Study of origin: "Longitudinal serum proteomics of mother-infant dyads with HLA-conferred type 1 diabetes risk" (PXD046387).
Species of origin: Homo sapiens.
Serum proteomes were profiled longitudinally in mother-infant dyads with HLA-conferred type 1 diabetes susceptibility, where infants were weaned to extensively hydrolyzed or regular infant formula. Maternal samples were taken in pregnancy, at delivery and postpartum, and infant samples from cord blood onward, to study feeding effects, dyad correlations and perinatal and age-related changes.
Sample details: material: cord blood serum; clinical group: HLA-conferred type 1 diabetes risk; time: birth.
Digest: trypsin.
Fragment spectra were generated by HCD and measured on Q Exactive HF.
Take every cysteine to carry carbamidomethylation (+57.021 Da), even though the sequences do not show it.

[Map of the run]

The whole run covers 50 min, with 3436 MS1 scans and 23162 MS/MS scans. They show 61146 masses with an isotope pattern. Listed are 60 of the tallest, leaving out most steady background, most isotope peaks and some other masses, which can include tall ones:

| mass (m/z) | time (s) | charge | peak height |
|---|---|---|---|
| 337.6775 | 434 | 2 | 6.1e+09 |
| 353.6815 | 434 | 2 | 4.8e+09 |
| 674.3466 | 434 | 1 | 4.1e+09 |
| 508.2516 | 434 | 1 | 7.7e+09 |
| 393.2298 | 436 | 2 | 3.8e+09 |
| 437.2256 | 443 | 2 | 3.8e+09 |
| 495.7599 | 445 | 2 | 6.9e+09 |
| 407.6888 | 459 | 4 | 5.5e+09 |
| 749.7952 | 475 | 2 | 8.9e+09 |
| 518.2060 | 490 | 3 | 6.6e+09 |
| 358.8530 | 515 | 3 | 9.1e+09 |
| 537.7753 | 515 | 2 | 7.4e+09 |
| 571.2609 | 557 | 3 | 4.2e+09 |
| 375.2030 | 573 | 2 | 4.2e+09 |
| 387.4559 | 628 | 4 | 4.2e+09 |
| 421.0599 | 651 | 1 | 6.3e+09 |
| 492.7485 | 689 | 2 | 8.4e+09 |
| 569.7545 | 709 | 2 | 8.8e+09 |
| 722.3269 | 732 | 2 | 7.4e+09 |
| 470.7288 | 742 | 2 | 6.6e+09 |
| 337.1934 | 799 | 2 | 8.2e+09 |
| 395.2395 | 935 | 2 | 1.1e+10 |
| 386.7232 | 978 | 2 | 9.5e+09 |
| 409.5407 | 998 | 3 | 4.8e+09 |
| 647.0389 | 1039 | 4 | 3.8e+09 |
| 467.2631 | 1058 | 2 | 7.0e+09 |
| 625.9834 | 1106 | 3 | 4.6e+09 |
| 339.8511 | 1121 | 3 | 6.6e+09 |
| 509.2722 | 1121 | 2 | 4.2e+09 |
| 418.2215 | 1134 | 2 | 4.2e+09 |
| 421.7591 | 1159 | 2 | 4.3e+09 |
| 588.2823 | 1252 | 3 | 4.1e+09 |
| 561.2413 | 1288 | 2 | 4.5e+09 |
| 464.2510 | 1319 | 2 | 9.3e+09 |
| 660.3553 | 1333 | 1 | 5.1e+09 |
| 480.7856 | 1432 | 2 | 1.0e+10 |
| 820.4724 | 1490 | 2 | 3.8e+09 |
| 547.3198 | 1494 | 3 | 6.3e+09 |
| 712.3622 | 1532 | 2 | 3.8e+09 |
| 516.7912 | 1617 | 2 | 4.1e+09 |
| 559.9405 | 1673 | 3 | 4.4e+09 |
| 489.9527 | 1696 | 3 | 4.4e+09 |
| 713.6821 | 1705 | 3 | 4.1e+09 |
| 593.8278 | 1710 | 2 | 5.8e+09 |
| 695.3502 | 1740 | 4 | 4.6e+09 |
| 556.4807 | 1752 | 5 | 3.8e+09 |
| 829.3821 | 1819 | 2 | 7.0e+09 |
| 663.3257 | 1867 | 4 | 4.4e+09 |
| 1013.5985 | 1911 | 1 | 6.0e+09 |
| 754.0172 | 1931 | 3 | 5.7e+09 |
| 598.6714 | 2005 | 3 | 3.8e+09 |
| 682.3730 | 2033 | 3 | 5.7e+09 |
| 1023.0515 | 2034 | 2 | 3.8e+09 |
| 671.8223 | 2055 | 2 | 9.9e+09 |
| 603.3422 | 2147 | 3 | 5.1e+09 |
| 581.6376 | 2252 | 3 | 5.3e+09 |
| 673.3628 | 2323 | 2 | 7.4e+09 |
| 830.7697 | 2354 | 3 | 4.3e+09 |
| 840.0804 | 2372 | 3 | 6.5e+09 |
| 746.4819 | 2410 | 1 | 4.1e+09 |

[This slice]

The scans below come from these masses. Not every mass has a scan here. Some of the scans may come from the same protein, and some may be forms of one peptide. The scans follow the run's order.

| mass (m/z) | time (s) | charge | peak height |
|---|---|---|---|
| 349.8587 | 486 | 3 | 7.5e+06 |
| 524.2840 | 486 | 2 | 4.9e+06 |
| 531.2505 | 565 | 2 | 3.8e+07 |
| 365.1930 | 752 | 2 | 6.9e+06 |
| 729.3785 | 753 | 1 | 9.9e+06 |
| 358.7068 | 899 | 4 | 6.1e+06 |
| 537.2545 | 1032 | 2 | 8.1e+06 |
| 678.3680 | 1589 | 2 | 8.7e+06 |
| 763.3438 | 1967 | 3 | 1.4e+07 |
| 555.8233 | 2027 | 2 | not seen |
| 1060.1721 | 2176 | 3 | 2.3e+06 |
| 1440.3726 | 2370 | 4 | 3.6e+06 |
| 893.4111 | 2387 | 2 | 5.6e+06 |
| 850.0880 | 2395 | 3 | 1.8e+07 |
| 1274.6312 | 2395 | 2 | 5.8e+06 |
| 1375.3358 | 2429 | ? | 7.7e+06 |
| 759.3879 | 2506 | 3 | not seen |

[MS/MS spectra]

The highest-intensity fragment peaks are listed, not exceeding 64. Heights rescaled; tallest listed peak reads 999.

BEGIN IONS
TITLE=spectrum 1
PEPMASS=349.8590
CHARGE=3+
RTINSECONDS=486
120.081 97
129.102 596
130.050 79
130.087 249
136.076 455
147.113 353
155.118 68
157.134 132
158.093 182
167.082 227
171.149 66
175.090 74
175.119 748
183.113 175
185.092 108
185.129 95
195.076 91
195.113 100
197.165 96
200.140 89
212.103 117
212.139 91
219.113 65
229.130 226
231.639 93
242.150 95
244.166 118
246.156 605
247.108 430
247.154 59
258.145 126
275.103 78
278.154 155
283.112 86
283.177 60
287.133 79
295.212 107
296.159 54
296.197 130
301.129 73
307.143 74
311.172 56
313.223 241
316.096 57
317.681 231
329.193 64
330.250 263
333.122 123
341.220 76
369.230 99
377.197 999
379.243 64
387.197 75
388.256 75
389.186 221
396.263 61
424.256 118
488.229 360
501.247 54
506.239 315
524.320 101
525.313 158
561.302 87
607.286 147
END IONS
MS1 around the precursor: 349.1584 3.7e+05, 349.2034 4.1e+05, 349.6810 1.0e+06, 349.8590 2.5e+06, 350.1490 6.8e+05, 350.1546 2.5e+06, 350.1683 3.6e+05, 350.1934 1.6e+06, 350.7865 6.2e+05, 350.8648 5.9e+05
Top candidate: KALQTEMAR (prob. 0.99)
From: Mannose-binding protein C (MBL2, P11226)
Interpreted peaks: y1 175.119; y2 246.156; y3 377.197; y4 506.239; y5 607.286; b2 200.140; b3 313.223; y1-NH3 158.093; y2-NH3 229.130; y4-H2O 488.229; b2-NH3 183.113; b3-H2O 295.212; b3-NH3 296.197; b4-NH3 424.256; b4-H2O²⁺ 212.139; b5-H2O 524.320; internal-AL-CO 157.134; internal-AL 185.129; internal-LQ 242.150

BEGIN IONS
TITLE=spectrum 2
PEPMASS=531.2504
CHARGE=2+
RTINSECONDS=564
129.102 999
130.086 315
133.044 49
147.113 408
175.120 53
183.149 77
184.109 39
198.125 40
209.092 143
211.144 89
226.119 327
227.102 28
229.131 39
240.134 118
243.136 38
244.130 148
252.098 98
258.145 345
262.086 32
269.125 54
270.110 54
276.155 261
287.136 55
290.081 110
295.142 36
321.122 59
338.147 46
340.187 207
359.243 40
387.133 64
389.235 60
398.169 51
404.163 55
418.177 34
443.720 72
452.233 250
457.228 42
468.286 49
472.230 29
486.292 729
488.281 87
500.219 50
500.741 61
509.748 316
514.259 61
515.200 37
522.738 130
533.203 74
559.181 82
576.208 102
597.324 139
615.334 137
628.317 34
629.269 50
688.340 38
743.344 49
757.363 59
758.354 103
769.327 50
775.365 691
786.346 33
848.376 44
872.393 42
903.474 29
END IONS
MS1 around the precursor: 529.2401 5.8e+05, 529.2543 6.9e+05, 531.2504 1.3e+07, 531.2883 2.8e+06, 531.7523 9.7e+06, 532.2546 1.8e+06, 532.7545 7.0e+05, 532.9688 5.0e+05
Top candidate: [+43.0058]-DKCEPLEK (prob. 0.90)
From: Alpha-1-acid glycoprotein 1 (ORM1, P02763) (or a close relative)
Interpreted peaks: y1 147.113; y2 276.155; y3 389.235; y4 486.292; y5 615.334; y6 775.365; y7²⁺ 452.233; b2 287.136; b4 576.208; b6 786.346; y1-H2O 129.102; y1-NH3 130.086; y2-H2O 258.145; y4-H2O 468.286; y5-H2O 597.324; y7-NH3²⁺ 443.720; b2-H2O 269.125; b2-NH3 270.110; b4-NH3 559.181; a6 758.354; precursor-NH3²⁺ 522.738; internal-PL-CO 183.149; internal-EP-H2O 209.092; internal-PL 211.144; internal-EP 227.102; internal-LE 243.136; internal-CE-CO 262.086; internal-CE 290.081; internal-EPL 340.187; internal-CEP 387.133; internal-KCE 418.177; internal-CEPL 500.219; imm. C(cam) 133.044

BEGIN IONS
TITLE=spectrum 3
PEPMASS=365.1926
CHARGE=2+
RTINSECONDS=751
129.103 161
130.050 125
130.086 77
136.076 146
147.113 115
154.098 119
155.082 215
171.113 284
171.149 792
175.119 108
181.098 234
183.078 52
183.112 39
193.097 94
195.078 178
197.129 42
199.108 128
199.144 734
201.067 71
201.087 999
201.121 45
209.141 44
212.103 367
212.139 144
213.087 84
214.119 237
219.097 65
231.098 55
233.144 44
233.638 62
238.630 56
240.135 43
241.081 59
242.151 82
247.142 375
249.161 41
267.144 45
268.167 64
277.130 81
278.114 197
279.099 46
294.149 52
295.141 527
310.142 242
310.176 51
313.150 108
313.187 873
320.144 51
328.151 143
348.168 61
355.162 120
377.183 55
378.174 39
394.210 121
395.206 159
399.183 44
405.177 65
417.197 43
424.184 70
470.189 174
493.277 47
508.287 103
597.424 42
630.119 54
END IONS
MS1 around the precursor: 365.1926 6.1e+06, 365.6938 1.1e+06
Top candidate: VVNPTEA (prob. 0.85)
From: Thyroxine-binding globulin (SERPINA7, P05543)
Interpreted peaks: y2 219.097; y3 320.144; y4 417.197; b2 199.144; b3 313.187; y2-H2O 201.087; y4-H2O 399.183; b5-H2O 493.277; a2 171.149; internal-NPT-H2O 295.141; internal-PTE-H2O 310.142; internal-NPT 313.150; internal-PTE 328.151

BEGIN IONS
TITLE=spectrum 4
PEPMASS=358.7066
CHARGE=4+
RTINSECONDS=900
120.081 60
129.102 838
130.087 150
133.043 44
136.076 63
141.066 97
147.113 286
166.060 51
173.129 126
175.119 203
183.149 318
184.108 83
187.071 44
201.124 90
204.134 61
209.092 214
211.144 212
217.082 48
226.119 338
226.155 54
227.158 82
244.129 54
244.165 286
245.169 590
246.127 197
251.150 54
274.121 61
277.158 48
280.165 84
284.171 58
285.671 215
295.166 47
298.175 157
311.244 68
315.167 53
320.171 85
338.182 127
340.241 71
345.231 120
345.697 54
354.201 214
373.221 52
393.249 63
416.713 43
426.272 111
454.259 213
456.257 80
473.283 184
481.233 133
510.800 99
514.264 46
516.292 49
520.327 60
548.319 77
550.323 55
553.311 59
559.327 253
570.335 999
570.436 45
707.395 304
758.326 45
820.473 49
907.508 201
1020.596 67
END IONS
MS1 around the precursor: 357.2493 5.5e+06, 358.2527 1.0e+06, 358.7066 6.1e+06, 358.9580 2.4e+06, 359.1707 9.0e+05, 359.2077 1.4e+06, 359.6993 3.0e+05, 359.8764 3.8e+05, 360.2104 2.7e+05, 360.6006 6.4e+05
Top candidate: ADKPLSIHPQGIR (prob. 0.99)
From: Coagulation factor V (F5, P12259)
Interpreted peaks: y1 175.119; y4 473.283; y5 570.335; y5²⁺ 285.671; y6 707.395; y6²⁺ 354.201; y7 820.473; y8 907.508; y8²⁺ 454.259; y9 1020.596; y9²⁺ 510.800; y10²⁺ 559.327; y10³⁺ 373.221; y10⁴⁺ 280.165; b2 187.071; b3 315.167; y4-NH3 456.257; y5-NH3 553.311; y5-NH3²⁺ 277.158; y10-H2O²⁺ 550.323; internal-PLS 298.175; internal-SIH-H2O 320.171; internal-SIH 338.182; internal-KPLS 426.272; internal-PLSIH 548.319

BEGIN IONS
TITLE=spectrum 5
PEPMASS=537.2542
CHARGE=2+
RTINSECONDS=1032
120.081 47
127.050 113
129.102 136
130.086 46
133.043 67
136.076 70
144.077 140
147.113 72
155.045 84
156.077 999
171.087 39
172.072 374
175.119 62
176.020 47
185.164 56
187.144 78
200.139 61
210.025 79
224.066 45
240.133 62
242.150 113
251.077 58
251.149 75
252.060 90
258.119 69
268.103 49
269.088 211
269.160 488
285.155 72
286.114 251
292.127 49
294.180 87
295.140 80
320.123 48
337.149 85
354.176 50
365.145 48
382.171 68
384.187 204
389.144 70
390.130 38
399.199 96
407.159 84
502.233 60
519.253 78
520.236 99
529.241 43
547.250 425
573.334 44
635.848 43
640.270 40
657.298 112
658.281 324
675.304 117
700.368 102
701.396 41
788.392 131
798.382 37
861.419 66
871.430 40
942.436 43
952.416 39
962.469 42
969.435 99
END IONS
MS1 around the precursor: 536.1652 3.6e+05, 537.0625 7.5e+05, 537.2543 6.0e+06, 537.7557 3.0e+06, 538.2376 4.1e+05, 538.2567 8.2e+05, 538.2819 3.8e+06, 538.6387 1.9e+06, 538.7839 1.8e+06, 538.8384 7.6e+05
Top candidate: NGNLQYDLH (prob. 0.99)
From: Gelsolin (GSN, P06396)
Interpreted peaks: y1 156.077; y2 269.160; y3 384.187; y4 547.250; y5 675.304; y6 788.392; b2 172.072; b3 286.114; b4 399.199; y2-H2O 251.149; y4-H2O 529.241; y5-H2O 657.298; y5-NH3 658.281; y8-NH3 942.436; b2-NH3 155.045; b3-H2O 268.103; b3-NH3 269.088; b4-NH3 382.171; a2 144.077; a3 258.119; internal-LQ 242.150; internal-GNL 285.155; internal-QY 292.127; internal-QYD 407.159; internal-NLQY 519.253; internal-LQYD 520.236; imm. Y 136.076

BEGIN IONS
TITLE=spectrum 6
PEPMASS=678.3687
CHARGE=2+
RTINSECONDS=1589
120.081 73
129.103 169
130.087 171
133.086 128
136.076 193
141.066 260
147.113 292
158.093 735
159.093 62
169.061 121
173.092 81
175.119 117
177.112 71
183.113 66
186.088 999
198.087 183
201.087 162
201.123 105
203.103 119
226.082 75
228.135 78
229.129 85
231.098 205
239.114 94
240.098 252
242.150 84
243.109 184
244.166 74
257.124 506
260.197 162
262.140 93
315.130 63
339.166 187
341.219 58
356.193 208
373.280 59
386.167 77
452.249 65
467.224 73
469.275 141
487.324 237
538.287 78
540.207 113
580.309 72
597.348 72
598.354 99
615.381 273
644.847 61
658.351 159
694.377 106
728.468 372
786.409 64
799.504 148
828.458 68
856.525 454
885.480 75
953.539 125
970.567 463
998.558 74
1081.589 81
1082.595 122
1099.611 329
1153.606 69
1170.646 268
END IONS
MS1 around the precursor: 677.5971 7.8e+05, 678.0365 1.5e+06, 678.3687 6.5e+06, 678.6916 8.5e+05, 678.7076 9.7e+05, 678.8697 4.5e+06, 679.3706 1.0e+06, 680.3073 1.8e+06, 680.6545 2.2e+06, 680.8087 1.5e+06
Top candidate: NAAENGAIQNLIK (prob. 0.99)
From: Mannose-binding protein C (MBL2, P11226)
Interpreted peaks: y1 147.113; y2 260.197; y3 373.280; y4 487.324; y5 615.381; y6 728.468; y7 799.504; y8 856.525; y9 970.567; y10 1099.611; y11 1170.646; b2 186.088; b3 257.124; b4 386.167; y1-H2O 129.103; y1-NH3 130.087; y5-NH3 598.354; y9-NH3 953.539; b2-NH3 169.061; b3-H2O 239.114; b3-NH3 240.098; b6-NH3 540.207; a2 158.093; a3 229.129; internal-AE-CO 173.092; internal-AE 201.087; internal-NL 228.135; internal-IQ 242.150; internal-QN 243.109; internal-AEN 315.130; internal-NLI 341.219; internal-IQN 356.193; internal-IQNL 469.275

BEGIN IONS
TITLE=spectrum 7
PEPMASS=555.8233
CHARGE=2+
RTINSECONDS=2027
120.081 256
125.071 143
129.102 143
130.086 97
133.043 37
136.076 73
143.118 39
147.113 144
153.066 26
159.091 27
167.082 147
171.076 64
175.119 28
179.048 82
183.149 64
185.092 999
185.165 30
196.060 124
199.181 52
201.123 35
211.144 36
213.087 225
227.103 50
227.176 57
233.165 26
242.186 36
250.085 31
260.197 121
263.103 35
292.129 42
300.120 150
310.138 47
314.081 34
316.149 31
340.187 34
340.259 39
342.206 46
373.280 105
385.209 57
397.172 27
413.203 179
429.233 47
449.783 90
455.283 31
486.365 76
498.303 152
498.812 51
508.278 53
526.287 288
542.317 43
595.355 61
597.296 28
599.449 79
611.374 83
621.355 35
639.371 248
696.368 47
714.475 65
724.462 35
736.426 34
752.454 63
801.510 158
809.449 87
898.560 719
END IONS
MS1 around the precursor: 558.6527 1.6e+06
Top candidate: DPPSDLLLLK (prob. 0.99)
From: Coagulation factor V (F5, P12259)
Interpreted peaks: y1 147.113; y2 260.197; y3 373.280; y4 486.365; y5 599.449; y6 714.475; y7 801.510; y8 898.560; y8²⁺ 449.783; b2 213.087; b3 310.138; b4 397.172; y1-H2O 129.102; y1-NH3 130.086; y2-H2O 242.186; b3-H2O 292.129; a2 185.092; internal-LL-CO 199.181; internal-LL 227.176; internal-PSD 300.120; internal-SDL 316.149; internal-LLL 340.259; internal-PSDL 413.203; internal-SDLL 429.233; internal-DLLL 455.283; internal-PSDLL 526.287; internal-PSDLLL 639.371

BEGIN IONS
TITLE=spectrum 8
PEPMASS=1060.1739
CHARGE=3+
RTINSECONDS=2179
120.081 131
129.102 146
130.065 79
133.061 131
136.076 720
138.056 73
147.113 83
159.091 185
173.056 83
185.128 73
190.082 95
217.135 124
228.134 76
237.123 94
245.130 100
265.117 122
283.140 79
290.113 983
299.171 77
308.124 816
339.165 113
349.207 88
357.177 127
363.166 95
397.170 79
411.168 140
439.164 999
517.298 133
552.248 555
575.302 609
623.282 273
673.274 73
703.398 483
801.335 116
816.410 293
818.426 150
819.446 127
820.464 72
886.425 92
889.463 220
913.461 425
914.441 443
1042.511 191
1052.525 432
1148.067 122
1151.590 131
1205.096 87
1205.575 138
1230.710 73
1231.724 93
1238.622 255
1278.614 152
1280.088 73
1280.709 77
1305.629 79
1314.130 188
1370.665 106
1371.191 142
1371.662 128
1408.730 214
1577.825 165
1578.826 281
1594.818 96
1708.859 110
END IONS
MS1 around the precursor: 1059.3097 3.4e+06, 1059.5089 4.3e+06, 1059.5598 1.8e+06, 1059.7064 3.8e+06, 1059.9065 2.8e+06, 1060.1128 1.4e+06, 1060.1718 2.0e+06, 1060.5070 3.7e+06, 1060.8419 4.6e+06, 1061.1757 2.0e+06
Top candidate: [+43.0058]-TYMLAFDVNDEKNWGLSVYADKPETTK (prob. 0.90)
From: Alpha-1-acid glycoprotein 1 (ORM1, P02763)
Interpreted peaks: y1 147.113; y3 349.207; y5 575.302; y6 703.398; y7 818.426; y8 889.463; y9 1052.525; y10 1151.590; y11 1238.622; y13 1408.730; y14 1594.818; y15 1708.859; y22²⁺ 1278.614; y23²⁺ 1314.130; y24²⁺ 1370.665; b2 308.124; b3 439.164; b4 552.248; b5 623.282; y1-H2O 129.102; y23-NH3²⁺ 1305.629; b2-H2O 290.113; a3 411.168; internal-LA 185.128; internal-ML-CO 217.135; internal-ML 245.130; imm. F 120.081; imm. Y 136.076; imm. W 159.091

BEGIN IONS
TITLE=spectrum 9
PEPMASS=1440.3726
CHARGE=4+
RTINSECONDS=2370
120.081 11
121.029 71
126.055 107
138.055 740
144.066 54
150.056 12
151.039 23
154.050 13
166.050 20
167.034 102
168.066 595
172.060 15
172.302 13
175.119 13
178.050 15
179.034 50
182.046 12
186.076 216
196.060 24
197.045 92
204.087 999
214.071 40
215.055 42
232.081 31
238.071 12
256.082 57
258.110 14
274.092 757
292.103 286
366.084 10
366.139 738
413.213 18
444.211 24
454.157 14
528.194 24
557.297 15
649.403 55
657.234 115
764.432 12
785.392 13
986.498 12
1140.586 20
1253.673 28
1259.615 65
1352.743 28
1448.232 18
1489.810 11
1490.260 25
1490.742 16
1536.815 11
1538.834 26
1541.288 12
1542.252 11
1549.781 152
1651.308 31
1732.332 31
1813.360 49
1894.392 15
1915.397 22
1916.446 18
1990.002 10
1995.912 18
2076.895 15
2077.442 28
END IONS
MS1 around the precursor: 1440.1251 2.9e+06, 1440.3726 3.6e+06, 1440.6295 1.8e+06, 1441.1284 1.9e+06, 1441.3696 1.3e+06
Top candidate: SVQEIQATFFYFTPN[+2861.0001]KTEDTIFLR picked at isotope +2 (prob. 0.90)
From: Alpha-1-acid glycoprotein 1 (ORM1, P02763) (or a close relative)
Interpreted peaks: y1 175.119; y5 649.403; y6 764.432; b4 444.211; b5 557.297; b9-H2O 986.498; HexNAc fragment 138.055; HexNAc fragment 144.066; HexNAc-2H2O 168.066; HexNAc-H2O 186.076; HexNAc 204.087; NeuAc-H2O 274.092; NeuAc 292.103; HexHexNAc 366.139; Hex2HexNAc 528.194; HexHexNAcNeuAc 657.234; Y0²⁺ 1448.232; Y1²⁺ 1549.781; Y2²⁺ 1651.308; Y3²⁺ 1732.332; Y4²⁺ 1813.360; Y5²⁺ 1894.392; internal-QE 258.110; imm. F 120.081

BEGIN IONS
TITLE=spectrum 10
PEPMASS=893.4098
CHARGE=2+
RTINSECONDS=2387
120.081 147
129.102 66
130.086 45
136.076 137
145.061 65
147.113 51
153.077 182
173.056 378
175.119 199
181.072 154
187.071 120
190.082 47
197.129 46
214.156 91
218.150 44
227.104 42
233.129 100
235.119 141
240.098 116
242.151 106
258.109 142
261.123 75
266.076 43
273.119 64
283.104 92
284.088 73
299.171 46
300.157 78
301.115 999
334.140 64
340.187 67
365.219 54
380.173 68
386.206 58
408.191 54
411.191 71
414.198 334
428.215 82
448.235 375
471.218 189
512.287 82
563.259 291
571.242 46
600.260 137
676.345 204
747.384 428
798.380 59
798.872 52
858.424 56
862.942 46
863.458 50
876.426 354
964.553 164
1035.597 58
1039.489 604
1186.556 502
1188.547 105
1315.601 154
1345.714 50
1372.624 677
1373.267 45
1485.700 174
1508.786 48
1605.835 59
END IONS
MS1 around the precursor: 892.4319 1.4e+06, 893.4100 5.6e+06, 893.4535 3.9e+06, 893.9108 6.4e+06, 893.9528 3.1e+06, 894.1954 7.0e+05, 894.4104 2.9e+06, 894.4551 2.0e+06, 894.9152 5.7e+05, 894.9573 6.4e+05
Top candidate: [+43.0058]-EQLGEFYEALDCLR (prob. 0.90)
From: Alpha-1-acid glycoprotein 1 (ORM1, P02763)
Interpreted peaks: y1 175.119; y3 448.235; y4 563.259; y5 676.345; y6 747.384; y7 876.426; y8 1039.489; y9 1186.556; y10 1315.601; y11 1372.624; y12 1485.700; b1 173.056; b2 301.115; b3 414.198; b4 471.218; b5 600.260; y13-H2O²⁺ 798.380; y13-NH3²⁺ 798.872; b2-H2O 283.104; b2-NH3 284.088; a1 145.061; a2 273.119; a3 386.206; internal-GE 187.071; internal-QL-CO 214.156; internal-QL 242.151; internal-QLG 299.171; internal-LGE 300.157; internal-GEF 334.140; internal-QLGE 428.215; imm. F 120.081; imm. Y 136.076

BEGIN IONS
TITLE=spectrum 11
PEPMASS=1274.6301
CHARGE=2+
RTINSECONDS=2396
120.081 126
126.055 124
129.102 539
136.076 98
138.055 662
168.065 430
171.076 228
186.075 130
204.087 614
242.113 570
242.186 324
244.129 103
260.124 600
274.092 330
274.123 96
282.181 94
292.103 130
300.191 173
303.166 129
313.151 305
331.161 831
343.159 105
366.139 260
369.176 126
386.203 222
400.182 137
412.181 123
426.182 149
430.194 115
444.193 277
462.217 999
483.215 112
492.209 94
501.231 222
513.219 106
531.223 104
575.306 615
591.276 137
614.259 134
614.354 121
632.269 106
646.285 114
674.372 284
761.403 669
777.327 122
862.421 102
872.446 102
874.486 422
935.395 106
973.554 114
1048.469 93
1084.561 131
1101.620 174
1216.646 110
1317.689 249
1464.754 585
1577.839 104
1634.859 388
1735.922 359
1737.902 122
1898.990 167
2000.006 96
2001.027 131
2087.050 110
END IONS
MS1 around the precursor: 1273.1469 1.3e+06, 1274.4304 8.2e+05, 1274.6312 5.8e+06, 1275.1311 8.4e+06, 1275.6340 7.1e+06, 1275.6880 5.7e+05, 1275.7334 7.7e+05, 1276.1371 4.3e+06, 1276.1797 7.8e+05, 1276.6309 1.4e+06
Top candidate: STAAMSTYTGIFTDQVLSVLKGEE (prob. 0.99)
From: Apolipoprotein C-II (APOC2, P02655)
Interpreted peaks: y4 462.217; y5 575.306; y6 674.372; y7 761.403; y8 874.486; y9 973.554; y10 1101.620; y11 1216.646; y12 1317.689; y13 1464.754; y14 1577.839; y15 1634.859; y16 1735.922; y17 1898.990; y18 2000.006; b3 260.124; b4 331.161; b20 2087.050; b2-H2O 171.076; b3-H2O 242.113; b4-H2O 313.151; b5-H2O 444.193; b6-H2O 531.223; b7-H2O 632.269; a4 303.166; internal-LK 242.186; internal-TAA 244.129; internal-AAM 274.123; internal-VLS-H2O 282.181; internal-VLS 300.191; internal-DQV 343.159; internal-FTDQ 492.209; imm. F 120.081; imm. Y 136.076

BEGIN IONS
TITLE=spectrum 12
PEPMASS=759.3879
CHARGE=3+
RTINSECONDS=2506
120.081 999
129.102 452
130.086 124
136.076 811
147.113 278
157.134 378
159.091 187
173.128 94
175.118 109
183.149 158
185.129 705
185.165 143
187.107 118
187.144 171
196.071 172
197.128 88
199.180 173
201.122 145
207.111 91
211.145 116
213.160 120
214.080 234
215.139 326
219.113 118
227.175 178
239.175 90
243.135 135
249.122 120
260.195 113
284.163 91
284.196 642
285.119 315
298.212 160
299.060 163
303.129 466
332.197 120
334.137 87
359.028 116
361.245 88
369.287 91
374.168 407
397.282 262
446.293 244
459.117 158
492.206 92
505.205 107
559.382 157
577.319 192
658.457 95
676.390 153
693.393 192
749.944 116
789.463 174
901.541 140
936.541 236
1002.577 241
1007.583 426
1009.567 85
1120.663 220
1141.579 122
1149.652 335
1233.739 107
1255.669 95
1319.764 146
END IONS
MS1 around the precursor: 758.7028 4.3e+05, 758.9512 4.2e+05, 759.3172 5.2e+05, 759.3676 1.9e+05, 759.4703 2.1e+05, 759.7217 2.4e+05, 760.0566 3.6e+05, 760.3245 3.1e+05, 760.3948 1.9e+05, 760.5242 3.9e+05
Top candidate: [+43.0058]-STAAMSTYTGIFTDQVLSVLK (prob. 0.90)
From: Apolipoprotein C-II (APOC2, P02655)
Interpreted peaks: y1 147.113; y2 260.195; y4 446.293; y5 559.382; y6 658.457; y8 901.541; y9 1002.577; y10 1149.652; y12 1319.764; b3 303.129; b4 374.168; b5 505.205; y1-H2O 129.102; y1-NH3 130.086; y4-NH3²⁺ 215.139; b2-H2O 214.080; b3-H2O 285.119; internal-LS-CO 173.128; internal-VL-CO 185.165; internal-SV 187.107; internal-LS 201.122; internal-VL 213.160; internal-FT 249.122; internal-FTDQ 492.206; imm. F 120.081; imm. Y 136.076

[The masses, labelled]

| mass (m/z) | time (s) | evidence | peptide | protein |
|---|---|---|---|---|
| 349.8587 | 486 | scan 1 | KALQTEMAR | MBL2 |
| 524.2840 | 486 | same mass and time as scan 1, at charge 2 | KALQTEMAR | MBL2 |
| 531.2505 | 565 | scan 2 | [+43.0058]-DKCEPLEK | ORM1 (or a close relative) |
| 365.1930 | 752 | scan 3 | VVNPTEA | SERPINA7 |
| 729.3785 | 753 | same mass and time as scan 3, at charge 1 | VVNPTEA | SERPINA7 |
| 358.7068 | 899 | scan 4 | ADKPLSIHPQGIR | F5 |
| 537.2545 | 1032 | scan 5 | NGNLQYDLH | GSN |
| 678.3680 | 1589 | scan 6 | NAAENGAIQNLIK | MBL2 |
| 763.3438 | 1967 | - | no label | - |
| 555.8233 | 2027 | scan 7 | DPPSDLLLLK | F5 |
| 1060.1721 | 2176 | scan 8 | [+43.0058]-TYMLAFDVNDEKNWGLSVYADKPETTK | ORM1 |
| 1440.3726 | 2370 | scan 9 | SVQEIQATFFYFTPN[+2861.0001]KTEDTIFLR picked at isotope +2 | ORM1 (or a close relative) |
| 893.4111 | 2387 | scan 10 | [+43.0058]-EQLGEFYEALDCLR | ORM1 |
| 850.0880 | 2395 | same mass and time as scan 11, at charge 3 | STAAMSTYTGIFTDQVLSVLKGEE | APOC2 |
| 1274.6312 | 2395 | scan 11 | STAAMSTYTGIFTDQVLSVLKGEE | APOC2 |
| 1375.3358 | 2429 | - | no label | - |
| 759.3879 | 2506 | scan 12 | [+43.0058]-STAAMSTYTGIFTDQVLSVLK | APOC2 |

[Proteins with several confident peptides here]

- Scans 1 and 6: 2 peptides of Mannose-binding protein C (MBL2, P11226). These scans cover residues 113-121 and 167-179 of its 248 residues.
- Scans 2, 8, 9 and 10: 4 peptides of Alpha-1-acid glycoprotein 1 (ORM1, P02763). These scans cover residues 58-81, 127-167 and 181-188 of its 201 residues. 2 of the peptides could also come from a close relative.
- Scans 4 and 7: 2 peptides of Coagulation factor V (F5, P12259). These scans cover residues 106-118 and 926-935 of its 2224 residues.
- Scans 11 and 12: 2 peptides of Apolipoprotein C-II (APOC2, P02655). These scans cover residues 78-101 of its 101 residues.